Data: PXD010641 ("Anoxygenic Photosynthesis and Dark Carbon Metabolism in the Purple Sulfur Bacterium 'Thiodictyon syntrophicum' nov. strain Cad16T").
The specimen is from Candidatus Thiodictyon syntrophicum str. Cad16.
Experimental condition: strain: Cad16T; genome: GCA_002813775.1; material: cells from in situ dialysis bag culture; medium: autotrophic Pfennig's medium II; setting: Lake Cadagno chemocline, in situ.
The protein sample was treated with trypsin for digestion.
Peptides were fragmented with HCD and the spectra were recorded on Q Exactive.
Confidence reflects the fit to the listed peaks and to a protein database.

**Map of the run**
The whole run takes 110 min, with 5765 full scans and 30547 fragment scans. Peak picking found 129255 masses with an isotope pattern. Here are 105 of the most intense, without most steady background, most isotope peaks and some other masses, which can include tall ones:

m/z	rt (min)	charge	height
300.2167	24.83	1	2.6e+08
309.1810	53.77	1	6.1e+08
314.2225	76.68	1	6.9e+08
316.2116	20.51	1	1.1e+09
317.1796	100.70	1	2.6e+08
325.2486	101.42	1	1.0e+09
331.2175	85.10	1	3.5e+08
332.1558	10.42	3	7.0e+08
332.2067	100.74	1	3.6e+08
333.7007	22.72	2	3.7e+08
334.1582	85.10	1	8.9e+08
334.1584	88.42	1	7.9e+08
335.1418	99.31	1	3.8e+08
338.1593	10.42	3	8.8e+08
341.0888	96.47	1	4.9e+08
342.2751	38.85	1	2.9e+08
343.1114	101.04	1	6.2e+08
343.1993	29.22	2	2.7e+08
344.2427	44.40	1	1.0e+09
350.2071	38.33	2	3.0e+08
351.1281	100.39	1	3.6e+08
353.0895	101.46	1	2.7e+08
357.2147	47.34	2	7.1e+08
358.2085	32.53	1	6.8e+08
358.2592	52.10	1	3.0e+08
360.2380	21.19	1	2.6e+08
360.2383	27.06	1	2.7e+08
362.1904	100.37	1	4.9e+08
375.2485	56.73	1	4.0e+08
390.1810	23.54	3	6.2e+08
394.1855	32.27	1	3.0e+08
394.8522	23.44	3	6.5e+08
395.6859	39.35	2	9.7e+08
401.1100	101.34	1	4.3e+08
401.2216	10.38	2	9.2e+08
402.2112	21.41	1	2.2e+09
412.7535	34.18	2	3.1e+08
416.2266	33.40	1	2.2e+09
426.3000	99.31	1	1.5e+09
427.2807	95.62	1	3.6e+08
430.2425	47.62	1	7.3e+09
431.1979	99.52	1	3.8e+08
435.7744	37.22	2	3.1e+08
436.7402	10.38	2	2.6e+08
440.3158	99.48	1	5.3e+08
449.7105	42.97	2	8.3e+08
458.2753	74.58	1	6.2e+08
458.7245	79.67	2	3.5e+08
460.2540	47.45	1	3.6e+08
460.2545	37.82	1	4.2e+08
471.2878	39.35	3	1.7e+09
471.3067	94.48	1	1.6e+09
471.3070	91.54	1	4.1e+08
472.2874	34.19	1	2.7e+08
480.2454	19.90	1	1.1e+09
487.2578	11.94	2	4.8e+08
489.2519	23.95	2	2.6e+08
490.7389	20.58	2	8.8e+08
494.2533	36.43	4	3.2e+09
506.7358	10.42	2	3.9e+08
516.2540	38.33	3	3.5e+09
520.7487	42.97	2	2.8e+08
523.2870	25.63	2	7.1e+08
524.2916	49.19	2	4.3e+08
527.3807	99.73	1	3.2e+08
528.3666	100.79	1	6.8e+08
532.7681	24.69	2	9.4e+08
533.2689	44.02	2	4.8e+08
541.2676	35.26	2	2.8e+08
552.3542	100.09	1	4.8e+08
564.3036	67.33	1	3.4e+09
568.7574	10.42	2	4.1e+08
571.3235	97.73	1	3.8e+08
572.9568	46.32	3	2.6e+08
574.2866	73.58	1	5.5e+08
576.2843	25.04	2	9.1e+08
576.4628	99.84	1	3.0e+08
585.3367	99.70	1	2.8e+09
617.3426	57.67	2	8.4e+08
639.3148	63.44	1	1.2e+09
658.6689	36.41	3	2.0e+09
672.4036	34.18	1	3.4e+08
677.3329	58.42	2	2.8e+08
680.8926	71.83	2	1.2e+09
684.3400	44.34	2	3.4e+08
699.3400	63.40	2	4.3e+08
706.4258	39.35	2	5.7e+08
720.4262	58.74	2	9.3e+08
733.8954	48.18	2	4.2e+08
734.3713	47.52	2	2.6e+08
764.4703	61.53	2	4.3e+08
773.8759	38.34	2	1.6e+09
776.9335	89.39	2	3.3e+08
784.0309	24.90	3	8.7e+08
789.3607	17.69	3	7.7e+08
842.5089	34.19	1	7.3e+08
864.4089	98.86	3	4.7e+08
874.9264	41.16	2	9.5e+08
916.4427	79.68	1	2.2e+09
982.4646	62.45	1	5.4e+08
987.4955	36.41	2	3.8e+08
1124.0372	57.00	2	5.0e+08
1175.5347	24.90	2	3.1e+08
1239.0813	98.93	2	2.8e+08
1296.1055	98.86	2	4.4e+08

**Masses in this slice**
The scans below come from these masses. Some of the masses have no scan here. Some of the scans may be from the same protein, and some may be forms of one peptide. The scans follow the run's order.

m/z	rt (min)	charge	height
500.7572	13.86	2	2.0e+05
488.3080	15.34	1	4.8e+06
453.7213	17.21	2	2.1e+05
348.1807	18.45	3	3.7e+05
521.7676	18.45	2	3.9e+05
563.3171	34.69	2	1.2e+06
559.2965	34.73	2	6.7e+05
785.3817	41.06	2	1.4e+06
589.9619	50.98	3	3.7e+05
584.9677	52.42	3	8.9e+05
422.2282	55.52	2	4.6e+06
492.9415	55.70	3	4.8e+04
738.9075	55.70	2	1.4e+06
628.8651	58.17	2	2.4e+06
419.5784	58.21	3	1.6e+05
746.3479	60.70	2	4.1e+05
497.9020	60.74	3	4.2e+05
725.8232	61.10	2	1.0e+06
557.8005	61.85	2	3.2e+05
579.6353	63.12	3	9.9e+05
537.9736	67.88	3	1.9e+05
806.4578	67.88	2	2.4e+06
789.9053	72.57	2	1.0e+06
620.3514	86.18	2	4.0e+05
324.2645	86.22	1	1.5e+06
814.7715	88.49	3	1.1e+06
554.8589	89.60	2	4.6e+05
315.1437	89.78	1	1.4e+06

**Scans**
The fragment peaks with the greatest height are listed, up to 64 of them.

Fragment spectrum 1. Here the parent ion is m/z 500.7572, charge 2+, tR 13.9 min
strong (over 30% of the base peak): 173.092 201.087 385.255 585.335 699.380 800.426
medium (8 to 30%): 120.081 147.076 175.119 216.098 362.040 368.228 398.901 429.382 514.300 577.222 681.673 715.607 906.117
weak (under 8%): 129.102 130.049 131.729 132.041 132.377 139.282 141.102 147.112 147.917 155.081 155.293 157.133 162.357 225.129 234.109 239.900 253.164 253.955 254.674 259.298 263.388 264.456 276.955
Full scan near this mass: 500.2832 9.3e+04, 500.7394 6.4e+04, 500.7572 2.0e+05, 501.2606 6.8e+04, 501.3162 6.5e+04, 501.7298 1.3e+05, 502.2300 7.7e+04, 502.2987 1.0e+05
Assignment: AETNAEPIR (confidence 99%)
Fragment assignments: y1 at 175.119, y3 at 385.255, y4 at 514.300, y5 at 585.335, y6 at 699.380, y7 at 800.426, b2 at 201.087, y3-NH3 at 368.228, a2 at 173.092, int. TN at 216.098

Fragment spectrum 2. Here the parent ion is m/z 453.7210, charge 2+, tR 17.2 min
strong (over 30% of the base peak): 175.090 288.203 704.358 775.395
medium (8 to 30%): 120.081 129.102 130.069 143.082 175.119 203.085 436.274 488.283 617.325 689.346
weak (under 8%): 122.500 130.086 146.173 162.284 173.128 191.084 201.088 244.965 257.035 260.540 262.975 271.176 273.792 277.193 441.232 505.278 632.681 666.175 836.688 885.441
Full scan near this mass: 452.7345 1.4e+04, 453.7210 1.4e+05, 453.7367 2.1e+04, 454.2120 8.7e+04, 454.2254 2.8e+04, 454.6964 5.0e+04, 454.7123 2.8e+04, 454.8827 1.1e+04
Assignment: MASEAEIR (confidence 99%)
Fragment assignments: y1 at 175.119, y2 at 288.203, y4 at 488.283, y5 at 617.325, y6 at 704.358, y7 at 775.395, b2 at 203.085, y2-NH3 at 271.176, a2 at 175.090, int. EA at 201.088

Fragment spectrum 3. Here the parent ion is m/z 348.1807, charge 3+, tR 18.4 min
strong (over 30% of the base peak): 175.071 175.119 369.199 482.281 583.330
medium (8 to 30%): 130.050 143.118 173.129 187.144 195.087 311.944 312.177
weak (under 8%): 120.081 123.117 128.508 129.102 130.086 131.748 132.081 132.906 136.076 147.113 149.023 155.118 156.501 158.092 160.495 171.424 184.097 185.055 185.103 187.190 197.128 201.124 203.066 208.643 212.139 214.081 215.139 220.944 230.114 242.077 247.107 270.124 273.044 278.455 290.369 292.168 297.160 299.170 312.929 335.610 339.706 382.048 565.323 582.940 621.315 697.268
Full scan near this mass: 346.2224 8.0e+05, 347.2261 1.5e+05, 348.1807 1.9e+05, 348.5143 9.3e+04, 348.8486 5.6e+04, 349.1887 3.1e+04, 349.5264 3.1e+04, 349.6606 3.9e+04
Assignment: DSGSITLGHR (confidence 99%)
Fragment assignments: y1 at 175.119, y2 at 312.177, y3 at 369.199, y3 2+ at 185.103, y4 at 482.281, y5 at 583.330, y5 2+ at 292.168, b2 at 203.066, y1-NH3 at 158.092, y5-H2O at 565.323, y6-H2O 2+ at 339.706, b2-H2O at 185.055, b3-H2O at 242.077, a2 at 175.071, int. SI-CO at 173.129, int. IT-CO at 187.144, int. GH at 195.087, int. IT-H2O at 197.128, int. SI at 201.124, int. IT at 215.139

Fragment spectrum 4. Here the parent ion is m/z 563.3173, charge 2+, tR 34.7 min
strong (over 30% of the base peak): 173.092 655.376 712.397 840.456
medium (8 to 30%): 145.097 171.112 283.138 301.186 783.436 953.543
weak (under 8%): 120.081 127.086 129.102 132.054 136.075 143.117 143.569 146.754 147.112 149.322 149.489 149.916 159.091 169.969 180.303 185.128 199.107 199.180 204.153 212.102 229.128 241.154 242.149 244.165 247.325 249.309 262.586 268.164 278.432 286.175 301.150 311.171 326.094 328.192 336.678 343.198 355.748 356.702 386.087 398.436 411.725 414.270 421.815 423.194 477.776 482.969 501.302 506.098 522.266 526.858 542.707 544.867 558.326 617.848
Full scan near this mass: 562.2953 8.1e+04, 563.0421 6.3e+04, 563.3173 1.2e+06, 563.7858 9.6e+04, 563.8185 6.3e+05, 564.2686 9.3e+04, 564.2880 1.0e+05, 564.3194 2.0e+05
Assignment: TAIGAGPGSLGPK (confidence 99%)
Fragment assignments: y1 at 147.112, y2 at 244.165, y3 at 301.186, y4 at 414.270, y5 at 501.302, y6 at 558.326, y7 at 655.376, y7 2+ at 328.192, y8 at 712.397, y8 2+ at 356.702, y9 at 783.436, y10 at 840.456, y11 at 953.543, b2 at 173.092, b3 at 286.175, b4 at 343.198, y1-H2O at 129.102, y10-H2O 2+ at 411.725, b3-H2O at 268.164, a2 at 145.097, int. IG-CO at 143.117, int. IG at 171.112, int. AI at 185.128, int. GPG at 212.102, int. AIG at 242.149, int. GAGP at 283.138

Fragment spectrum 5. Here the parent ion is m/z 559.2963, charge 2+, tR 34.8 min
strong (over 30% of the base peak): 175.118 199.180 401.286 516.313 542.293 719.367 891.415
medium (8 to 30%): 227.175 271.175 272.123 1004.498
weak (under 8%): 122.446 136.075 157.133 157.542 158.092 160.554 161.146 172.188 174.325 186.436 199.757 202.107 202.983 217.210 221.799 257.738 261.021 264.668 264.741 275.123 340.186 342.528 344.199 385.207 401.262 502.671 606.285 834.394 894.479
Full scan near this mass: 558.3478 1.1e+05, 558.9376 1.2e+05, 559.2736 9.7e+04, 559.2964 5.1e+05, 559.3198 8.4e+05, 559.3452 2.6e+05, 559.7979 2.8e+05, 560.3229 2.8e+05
Assignment: IIGDLSNTER (confidence 99%)
Fragment assignments: y1 at 175.118, y5 at 606.285, y6 at 719.367, y7 at 834.394, y8 at 891.415, y9 at 1004.498, b2 at 227.175, y1-NH3 at 158.092, a2 at 199.180

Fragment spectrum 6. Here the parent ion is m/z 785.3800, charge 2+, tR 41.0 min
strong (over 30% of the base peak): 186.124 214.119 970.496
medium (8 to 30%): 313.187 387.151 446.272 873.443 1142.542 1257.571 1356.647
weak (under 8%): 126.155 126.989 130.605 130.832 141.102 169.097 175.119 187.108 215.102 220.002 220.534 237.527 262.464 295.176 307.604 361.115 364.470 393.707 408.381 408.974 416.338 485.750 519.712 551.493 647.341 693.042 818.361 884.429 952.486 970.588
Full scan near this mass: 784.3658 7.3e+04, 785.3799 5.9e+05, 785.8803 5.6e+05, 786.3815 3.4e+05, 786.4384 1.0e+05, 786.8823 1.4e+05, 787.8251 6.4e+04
Assignment: NVVDGDPSPAGDGTLR (confidence 99%)
Fragment assignments: y1 at 175.119, y4 at 446.272, y8 2+ at 393.707, y9 at 873.443, y10 at 970.496, y10 2+ at 485.750, y12 at 1142.542, y13 at 1257.571, y14 at 1356.647, b2 at 214.119, b3 at 313.187, y10-H2O at 952.486, b3-H2O at 295.176, a2 at 186.124, int. PA-CO at 141.102, int. PA at 169.097, int. VD-CO at 187.108, int. VD at 215.102, int. VDGD at 387.151

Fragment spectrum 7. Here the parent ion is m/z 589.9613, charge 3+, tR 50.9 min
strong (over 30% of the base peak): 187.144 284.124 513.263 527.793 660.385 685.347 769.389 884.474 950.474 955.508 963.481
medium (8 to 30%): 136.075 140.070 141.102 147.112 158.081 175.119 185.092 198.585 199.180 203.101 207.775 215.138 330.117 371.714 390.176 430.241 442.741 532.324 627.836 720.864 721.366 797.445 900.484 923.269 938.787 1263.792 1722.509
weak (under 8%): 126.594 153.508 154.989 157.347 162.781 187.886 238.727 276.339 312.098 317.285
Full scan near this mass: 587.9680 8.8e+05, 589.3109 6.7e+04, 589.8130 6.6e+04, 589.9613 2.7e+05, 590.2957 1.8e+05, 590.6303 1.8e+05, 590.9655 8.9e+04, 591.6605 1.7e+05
Assignment: ETPADAEVASHQLMLR (confidence 99%)
Fragment assignments: y1 at 175.119, y4 at 532.324, y5 at 660.385, y6 at 797.445, y7 at 884.474, y7 2+ at 442.741, y8 at 955.508, y9 2+ at 527.793, y11 2+ at 627.836, y12 2+ at 685.347, y13 2+ at 720.864, y14 2+ at 769.389, y14 3+ at 513.263, a2 at 203.101, int. PAD at 284.124, y13 2+ iso1 at 721.366

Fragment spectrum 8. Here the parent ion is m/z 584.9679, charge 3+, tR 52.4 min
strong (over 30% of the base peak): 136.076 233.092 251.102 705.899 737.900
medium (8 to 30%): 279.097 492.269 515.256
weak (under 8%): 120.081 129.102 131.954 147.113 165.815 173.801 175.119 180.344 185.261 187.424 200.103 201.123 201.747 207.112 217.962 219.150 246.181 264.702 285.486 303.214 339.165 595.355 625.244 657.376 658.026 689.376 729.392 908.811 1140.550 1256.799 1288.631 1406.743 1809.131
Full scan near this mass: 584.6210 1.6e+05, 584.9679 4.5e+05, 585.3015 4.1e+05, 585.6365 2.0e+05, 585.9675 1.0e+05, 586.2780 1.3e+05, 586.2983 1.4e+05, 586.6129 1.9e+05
Assignment: YDPLRVETGEM[+15.9949]LSVK (confidence 90%)
Fragment assignments: y1 at 147.113, y2 at 246.181, y12 2+ at 689.376, y13 2+ at 737.900, y13 3+ at 492.269, b2 at 279.097, y1-H2O at 129.102, y12-CH4SO 2+ at 657.376, y13-CH4SO 2+ at 705.899, y13-NH3 2+ at 729.392, a2 at 251.102, int. LS at 201.123, int. PLRVE at 595.355, immonium Y at 136.076

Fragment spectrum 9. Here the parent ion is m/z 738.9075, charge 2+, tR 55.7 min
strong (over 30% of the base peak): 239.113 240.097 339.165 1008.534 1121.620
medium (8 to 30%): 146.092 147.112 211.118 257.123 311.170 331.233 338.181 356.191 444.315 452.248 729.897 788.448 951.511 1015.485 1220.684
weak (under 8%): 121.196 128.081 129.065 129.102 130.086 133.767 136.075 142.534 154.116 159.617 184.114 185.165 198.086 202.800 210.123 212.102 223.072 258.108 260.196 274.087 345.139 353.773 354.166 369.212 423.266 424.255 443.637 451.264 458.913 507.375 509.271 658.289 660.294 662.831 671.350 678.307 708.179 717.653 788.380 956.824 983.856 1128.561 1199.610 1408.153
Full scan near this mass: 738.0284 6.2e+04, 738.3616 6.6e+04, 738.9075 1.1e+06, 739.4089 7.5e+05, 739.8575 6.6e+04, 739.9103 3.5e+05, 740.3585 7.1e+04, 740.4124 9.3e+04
Assignment: QQVIGYSQEIALK (confidence 99%)
Fragment assignments: y1 at 147.112, y2 at 260.196, y3 at 331.233, y4 at 444.315, y7 at 788.448, y8 at 951.511, y9 at 1008.534, y10 at 1121.620, y11 at 1220.684, b2 at 257.123, b3 at 356.191, y1-H2O at 129.102, y1-NH3 at 130.086, b2-H2O at 239.113, b2-NH3 at 240.097, b3-H2O at 338.181, b3-NH3 at 339.165, b4-H2O at 451.264, b4-NH3 at 452.248, b5-NH3 at 509.271, b6-H2O at 671.350, b9-H2O at 1015.485, b10-H2O at 1128.561, b11-H2O at 1199.610, p-H2O 2+ at 729.897, int. QE at 258.108, int. SQE at 345.139, immonium Y at 136.075

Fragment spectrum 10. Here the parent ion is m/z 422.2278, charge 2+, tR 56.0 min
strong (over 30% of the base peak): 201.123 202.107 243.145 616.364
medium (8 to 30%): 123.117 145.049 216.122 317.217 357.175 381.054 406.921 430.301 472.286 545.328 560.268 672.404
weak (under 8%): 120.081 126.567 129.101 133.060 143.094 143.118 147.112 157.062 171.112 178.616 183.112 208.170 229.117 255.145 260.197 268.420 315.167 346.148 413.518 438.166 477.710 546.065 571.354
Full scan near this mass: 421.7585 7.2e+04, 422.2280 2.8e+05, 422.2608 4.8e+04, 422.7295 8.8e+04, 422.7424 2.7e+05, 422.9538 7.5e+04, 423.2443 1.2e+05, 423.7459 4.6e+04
Assignment: unidentified

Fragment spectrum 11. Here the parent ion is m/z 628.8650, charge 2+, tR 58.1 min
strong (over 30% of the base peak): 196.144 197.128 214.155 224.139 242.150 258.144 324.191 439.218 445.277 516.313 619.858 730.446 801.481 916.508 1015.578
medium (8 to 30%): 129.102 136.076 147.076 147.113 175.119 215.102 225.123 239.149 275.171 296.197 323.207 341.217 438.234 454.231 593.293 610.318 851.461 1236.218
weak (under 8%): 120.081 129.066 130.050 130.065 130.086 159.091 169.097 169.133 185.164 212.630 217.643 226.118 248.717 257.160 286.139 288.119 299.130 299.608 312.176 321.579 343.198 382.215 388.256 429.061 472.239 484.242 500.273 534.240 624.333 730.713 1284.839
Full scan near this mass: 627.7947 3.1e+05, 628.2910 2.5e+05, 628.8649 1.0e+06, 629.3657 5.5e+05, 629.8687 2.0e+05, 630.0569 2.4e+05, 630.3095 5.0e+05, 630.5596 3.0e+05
Assignment: QLVDATIAGLQK (confidence 99%)
Fragment assignments: y1 at 147.113, y2 at 275.171, y3 at 388.256, y4 at 445.277, y5 at 516.313, y7 at 730.446, y8 at 801.481, y9 at 916.508, y10 at 1015.578, b2 at 242.150, b3 at 341.217, y1-H2O at 129.102, y1-NH3 at 130.086, y2-H2O at 257.160, y2-NH3 at 258.144, b2-H2O at 224.139, b2-NH3 at 225.123, b3-H2O at 323.207, b3-NH3 at 324.191, b4-H2O at 438.234, b4-NH3 at 439.218, b6-H2O at 610.318, b9-H2O at 851.461, a2 at 214.155, p-H2O 2+ at 619.858, int. AG at 129.066, int. VD at 215.102, int. VDA at 286.139, int. DAT at 288.119, int. TIAG at 343.198

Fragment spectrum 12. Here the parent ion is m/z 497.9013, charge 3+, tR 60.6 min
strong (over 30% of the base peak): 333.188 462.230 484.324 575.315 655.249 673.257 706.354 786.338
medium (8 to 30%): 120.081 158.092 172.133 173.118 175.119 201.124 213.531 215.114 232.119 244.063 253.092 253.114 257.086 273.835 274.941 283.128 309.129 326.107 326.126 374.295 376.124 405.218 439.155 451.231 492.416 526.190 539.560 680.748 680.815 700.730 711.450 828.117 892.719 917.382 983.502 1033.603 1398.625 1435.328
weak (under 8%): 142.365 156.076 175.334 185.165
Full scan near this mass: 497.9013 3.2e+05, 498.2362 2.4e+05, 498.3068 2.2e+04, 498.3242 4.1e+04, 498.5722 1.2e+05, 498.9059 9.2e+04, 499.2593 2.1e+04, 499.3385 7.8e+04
Assignment: DHGESFLMLETGR (confidence 99%)
Fragment assignments: y1 at 175.119, y3 at 333.188, y4 at 462.230, y5 at 575.315, y6 at 706.354, b2 at 253.092, b4 at 439.155, b5 at 526.190, b6 at 673.257, b7 at 786.338, b8 at 917.382, y1-NH3 at 158.092, y2-NH3 at 215.114, b6-H2O at 655.249, immonium F at 120.081

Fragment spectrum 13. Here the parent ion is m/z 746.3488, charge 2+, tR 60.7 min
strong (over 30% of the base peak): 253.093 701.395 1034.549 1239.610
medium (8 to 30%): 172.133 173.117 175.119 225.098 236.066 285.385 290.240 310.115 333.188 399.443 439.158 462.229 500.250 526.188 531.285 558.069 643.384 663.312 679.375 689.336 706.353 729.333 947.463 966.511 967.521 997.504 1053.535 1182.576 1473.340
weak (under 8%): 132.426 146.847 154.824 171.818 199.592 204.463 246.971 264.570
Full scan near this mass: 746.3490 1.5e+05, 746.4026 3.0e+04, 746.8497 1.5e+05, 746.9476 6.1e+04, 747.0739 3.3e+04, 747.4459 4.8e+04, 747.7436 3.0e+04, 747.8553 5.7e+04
The same neutral mass as scan 12, at another charge and at about the same time. The peaks in common include that scan's b2, b4, b5, y1, y3, y4 and y6.
Assignment: DHGESFLMLETGR (confidence 99%)
Fragment assignments: y1 at 175.119, y3 at 333.188, y4 at 462.229, y6 at 706.353, y8 at 966.511, y9 at 1053.535, y10 at 1182.576, y11 at 1239.610, b2 at 253.093, b3 at 310.115, b4 at 439.158, b5 at 526.188, y6-NH3 at 689.336, a2 at 225.098, y8 iso1 at 967.521

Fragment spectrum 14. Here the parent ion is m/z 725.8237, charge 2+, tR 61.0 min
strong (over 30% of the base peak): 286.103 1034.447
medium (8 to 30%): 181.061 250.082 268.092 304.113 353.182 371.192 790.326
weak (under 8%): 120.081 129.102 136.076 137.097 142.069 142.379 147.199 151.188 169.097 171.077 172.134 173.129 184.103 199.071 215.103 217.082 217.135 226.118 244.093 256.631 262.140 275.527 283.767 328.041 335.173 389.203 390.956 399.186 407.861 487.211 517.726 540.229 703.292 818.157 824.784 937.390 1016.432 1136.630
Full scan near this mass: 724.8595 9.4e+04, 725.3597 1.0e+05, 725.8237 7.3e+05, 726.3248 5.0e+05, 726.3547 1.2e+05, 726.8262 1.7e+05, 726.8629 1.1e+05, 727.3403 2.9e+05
Assignment: ESSIPFSYYDDK (confidence 99%)
Fragment assignments: y2 at 262.140, y4 at 540.229, y5 at 703.292, y6 at 790.326, y7 at 937.390, y8 at 1034.447, y8 2+ at 517.726, b2 at 217.082, b3 at 304.113, y1-H2O at 129.102, y8-H2O at 1016.432, b2-H2O at 199.071, b3-H2O at 286.103, b4-H2O at 399.186, immonium F at 120.081, immonium Y at 136.076

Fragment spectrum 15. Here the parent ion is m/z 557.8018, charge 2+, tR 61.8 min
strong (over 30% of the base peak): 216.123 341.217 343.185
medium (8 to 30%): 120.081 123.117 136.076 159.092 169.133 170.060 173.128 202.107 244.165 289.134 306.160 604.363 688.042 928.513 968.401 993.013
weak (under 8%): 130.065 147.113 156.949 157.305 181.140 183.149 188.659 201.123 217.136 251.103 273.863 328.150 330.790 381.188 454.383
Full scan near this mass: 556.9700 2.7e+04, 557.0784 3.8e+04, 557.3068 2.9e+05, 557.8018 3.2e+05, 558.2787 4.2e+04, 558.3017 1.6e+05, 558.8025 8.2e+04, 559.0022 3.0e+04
Assignment: WFETPIPPK (confidence 70%)
Fragment assignments: y1 at 147.113, y2 at 244.165, y3 at 341.217, y8 at 928.513, a2 at 306.160, int. ETP at 328.150, immonium F at 120.081, immonium W at 159.092

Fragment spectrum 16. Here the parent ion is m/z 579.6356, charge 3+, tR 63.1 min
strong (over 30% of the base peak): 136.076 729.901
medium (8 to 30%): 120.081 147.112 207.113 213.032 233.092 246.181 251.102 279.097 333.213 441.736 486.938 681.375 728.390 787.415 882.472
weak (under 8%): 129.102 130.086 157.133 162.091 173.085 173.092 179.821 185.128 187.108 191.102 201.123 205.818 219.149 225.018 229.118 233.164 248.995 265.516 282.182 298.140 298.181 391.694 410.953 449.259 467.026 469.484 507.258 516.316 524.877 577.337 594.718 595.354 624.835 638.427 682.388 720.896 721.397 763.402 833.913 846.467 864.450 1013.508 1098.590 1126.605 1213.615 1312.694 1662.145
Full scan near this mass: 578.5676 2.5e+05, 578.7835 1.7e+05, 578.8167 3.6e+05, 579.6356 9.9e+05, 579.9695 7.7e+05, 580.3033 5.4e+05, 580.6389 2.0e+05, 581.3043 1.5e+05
Relative to scan 8, the neutral mass is about 16.00 Da lighter. Recurring here: scan 8's b2, y1 and y2. Shifted by that mass, divided by the ion's charge: scan 8's y12 2+ to 681.375, y13 2+ to 729.901, y13 3+ to 486.938.
Assignment: YDPLRVETGEMLSVK (confidence 99%)
Fragment assignments: y1 at 147.112, y2 at 246.181, y3 at 333.213, y5 at 577.337, y7 at 763.402, y8 at 864.450, y11 2+ at 624.835, y12 2+ at 681.375, y13 2+ at 729.901, y13 3+ at 486.938, y14 2+ at 787.415, b2 at 279.097, y1-H2O at 129.102, y1-NH3 at 130.086, y13-H2O 2+ at 720.896, b9-H2O at 1013.508, b9-H2O 2+ at 507.258, a2 at 251.102, int. SV at 187.108, int. LS at 201.123, int. VE at 229.118, int. PLRVE at 595.354, immonium Y at 136.076, y13-H2O 2+ iso1 at 721.397

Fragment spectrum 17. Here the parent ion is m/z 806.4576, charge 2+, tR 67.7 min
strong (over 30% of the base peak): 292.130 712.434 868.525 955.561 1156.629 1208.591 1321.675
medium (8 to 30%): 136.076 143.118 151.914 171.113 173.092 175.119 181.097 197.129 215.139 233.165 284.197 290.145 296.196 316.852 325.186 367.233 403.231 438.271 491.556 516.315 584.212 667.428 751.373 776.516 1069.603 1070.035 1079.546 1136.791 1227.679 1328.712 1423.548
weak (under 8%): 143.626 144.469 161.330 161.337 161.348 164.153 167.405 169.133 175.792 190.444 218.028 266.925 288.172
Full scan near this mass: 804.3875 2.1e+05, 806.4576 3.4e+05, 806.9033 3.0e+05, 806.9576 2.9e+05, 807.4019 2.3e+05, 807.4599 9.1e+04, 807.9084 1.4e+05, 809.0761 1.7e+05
Assignment: AVLTASNSGVPVILDR (confidence 99%)
Fragment assignments: y1 at 175.119, y2 at 290.145, y3 at 403.231, y4 at 516.315, y6 at 712.434, y8 at 868.525, y9 at 955.561, y10 at 1069.603, y11 at 1156.629, y12 at 1227.679, y13 at 1328.712, b2 at 171.113, b3 at 284.197, b4-H2O at 367.233, b5-H2O at 438.271, a2 at 143.118, int. VP-CO at 169.133, int. TA at 173.092, int. VP at 197.129, int. LT at 215.139, int. VPV at 296.196
Probable second peptide in the scan: YQIESQIETAFQR, charge 2, m/z 806.90; its peaks: b2 at 292.130, y6 at 751.373, y9 at 1079.546, y10 at 1208.591, y11 at 1321.675

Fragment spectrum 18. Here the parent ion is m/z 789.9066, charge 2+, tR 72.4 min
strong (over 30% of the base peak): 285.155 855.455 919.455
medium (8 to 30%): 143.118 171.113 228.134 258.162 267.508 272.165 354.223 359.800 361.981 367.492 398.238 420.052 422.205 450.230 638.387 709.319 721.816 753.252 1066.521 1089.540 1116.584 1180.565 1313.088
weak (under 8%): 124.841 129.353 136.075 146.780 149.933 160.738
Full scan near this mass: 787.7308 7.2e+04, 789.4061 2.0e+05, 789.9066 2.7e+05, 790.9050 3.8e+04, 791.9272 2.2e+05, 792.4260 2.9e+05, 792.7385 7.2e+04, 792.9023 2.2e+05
Assignment: GLNLNFPLSAEM[+15.9949]QK picked at isotope +1 (confidence 99%)
Fragment assignments: y3 at 422.205, y6 at 709.319, y8 at 919.455, y9 at 1066.521, y10 at 1180.565, b2 at 171.113, b3 at 285.155, b4 at 398.238, y8-CH4SO at 855.455, a2 at 143.118, int. LN at 228.134

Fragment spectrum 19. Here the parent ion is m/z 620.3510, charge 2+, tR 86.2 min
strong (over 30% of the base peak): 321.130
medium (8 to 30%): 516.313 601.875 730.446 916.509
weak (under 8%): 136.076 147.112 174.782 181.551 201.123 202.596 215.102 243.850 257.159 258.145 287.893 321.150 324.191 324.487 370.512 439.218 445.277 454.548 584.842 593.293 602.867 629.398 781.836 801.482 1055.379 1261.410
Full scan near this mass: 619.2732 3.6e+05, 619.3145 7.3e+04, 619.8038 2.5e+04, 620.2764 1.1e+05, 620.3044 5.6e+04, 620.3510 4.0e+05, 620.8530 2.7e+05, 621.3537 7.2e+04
Against scan 11, this peptide measures about 17.03 Da lighter. Recurring here: that scan's y1, y4, y5, y7, y8 and y9. Moved by the same mass: that scan's b3 to 324.191.
Assignment: [-17.0265]-QLVDATIAGLQK (confidence 99%)
Fragment assignments: y1 at 147.112, y4 at 445.277, y5 at 516.313, y6 at 629.398, y7 at 730.446, y8 at 801.482, y9 at 916.509, b3 at 324.191, b4 at 439.218, y2-H2O at 257.159, y2-NH3 at 258.145, b6-H2O at 593.293

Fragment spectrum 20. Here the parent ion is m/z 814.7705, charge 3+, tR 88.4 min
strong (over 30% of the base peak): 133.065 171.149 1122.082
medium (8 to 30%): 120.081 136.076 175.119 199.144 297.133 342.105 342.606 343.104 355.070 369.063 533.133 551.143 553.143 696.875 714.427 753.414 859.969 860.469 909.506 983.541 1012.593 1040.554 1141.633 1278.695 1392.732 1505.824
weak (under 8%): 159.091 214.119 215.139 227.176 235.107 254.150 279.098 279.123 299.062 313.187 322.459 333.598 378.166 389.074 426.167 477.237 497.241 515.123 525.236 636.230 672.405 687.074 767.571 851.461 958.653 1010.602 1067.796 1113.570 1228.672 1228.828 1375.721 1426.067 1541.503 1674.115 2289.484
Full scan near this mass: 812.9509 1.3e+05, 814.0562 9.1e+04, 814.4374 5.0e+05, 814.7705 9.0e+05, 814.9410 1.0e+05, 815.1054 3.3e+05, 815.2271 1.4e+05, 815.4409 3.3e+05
Assignment: VVYDFVNVINHEANLNQALIR picked at isotope +1 (confidence 99%)
Fragment assignments: y1 at 175.119, y6 at 714.427, y9 at 1012.593, y10 at 1141.633, y11 at 1278.695, y12 at 1392.732, y12 2+ at 696.875, y13 at 1505.824, y13 2+ at 753.414, y15 2+ at 859.969, y16 2+ at 909.506, y18 2+ at 1040.554, y19 2+ at 1122.082, b2 at 199.144, b4 at 477.237, y12-NH3 at 1375.721, y15-NH3 2+ at 851.461, y19-NH3 2+ at 1113.570, a2 at 171.149, int. VN at 214.119, int. LI at 227.176, int. YD at 279.098, int. VNV at 313.187, int. VYD at 378.166, int. YDF at 426.167, int. VYDF at 525.236, immonium F at 120.081, immonium Y at 136.076, y15 2+ iso1 at 860.469

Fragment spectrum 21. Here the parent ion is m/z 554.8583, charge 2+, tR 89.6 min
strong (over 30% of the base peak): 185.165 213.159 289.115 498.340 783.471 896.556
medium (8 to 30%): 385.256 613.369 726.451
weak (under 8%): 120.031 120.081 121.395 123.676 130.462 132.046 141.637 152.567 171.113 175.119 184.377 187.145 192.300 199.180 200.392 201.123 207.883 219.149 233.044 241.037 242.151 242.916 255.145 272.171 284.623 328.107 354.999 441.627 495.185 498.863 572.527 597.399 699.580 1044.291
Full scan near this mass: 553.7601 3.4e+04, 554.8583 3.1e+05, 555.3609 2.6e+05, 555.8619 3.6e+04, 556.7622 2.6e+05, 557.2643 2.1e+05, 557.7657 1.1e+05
Assignment: VLIGLDLLPR (confidence 99%)
Fragment assignments: y1 at 175.119, y2 at 272.171, y3 at 385.256, y4 at 498.340, y5 at 613.369, y6 at 726.451, y7 at 783.471, y8 at 896.556, b2 at 213.159, y2-NH3 at 255.145, a2 at 185.165, int. IG at 171.113

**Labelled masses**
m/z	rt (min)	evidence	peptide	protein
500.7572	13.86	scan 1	AETNAEPIR	Septum site-determining protein MinD (A0A2K8U9G7)
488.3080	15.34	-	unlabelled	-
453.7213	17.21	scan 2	MASEAEIR	proS
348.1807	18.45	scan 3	DSGSITLGHR	Amino acid ABC transporter substrate-binding protein (A0A2K8U749)
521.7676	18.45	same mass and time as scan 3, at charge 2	DSGSITLGHR	Amino acid ABC transporter substrate-binding protein (A0A2K8U749)
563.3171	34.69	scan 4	TAIGAGPGSLGPK	proS
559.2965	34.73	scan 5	IIGDLSNTER	Circadian clock protein KaiB (A0A2K8UD14)
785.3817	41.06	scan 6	NVVDGDPSPAGDGTLR	proS
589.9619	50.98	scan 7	ETPADAEVASHQLMLR	proS
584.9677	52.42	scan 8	YDPLRVETGEM[+15.9949]LSVK	Septum site-determining protein MinD (A0A2K8U9G7)
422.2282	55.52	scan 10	unlabelled	-
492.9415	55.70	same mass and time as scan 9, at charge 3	QQVIGYSQEIALK	Amino acid ABC transporter substrate-binding protein (A0A2K8U749)
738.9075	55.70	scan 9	QQVIGYSQEIALK	Amino acid ABC transporter substrate-binding protein (A0A2K8U749)
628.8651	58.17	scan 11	QLVDATIAGLQK	Amino acid ABC transporter substrate-binding protein (A0A2K8U749)
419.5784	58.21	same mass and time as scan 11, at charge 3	QLVDATIAGLQK	Amino acid ABC transporter substrate-binding protein (A0A2K8U749)
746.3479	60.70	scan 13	DHGESFLMLETGR	Amino acid ABC transporter substrate-binding protein (A0A2K8U749)
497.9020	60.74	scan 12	DHGESFLMLETGR	Amino acid ABC transporter substrate-binding protein (A0A2K8U749)
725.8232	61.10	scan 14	ESSIPFSYYDDK	Amino acid ABC transporter substrate-binding protein (A0A2K8U749)
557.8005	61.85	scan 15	WFETPIPPK (uncertain)	Amino acid ABC transporter substrate-binding protein (A0A2K8U749), if the peptide is right
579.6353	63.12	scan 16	YDPLRVETGEMLSVK	Septum site-determining protein MinD (A0A2K8U9G7)
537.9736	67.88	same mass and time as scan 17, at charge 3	AVLTASNSGVPVILDR	Septum site-determining protein MinD (A0A2K8U9G7)
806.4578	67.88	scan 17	AVLTASNSGVPVILDR	Septum site-determining protein MinD (A0A2K8U9G7)
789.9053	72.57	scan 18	GLNLNFPLSAEM[+15.9949]QK picked at isotope +1	Amino acid ABC transporter substrate-binding protein (A0A2K8U749)
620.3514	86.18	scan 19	[-17.0265]-QLVDATIAGLQK	Amino acid ABC transporter substrate-binding protein (A0A2K8U749)
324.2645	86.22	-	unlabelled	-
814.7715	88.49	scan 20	VVYDFVNVINHEANLNQALIR picked at isotope +1	Septum site-determining protein MinD (A0A2K8U9G7)
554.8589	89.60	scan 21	VLIGLDLLPR	Circadian clock protein KaiB (A0A2K8UD14)
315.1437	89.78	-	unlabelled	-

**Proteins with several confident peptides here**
- Scans 1, 8, 16, 17 and 20: 4 peptides of Septum site-determining protein MinD (THSYN_15620, A0A2K8U9G7, Candidatus Thiodictyon). These scans cover residues 56-76, 166-174, 182-196 and 215-230 of its 269 residues.
- Scans 2, 4, 6 and 7: 4 peptides of Proline--tRNA ligase (proS, A0A2K8UEW6, Candidatus Thiodictyon). These scans cover residues 13-28, 321-341 and 389-404 of its 575 residues.
- Scans 3, 9, 11, 12, 13, 14, 18 and 19: 6 peptides of Amino acid ABC transporter substrate-binding protein (THSYN_10905, A0A2K8U749, Candidatus Thiodictyon). These scans cover residues 34-68, 182-194, 243-254 and 274-287 of its 298 residues. Scan 15 may belong here too.
- Scans 5 and 21: 2 peptides of Circadian clock protein KaiB (THSYN_19825, A0A2K8UD14, Candidatus Thiodictyon). These scans cover residues 87-106 of its 108 residues.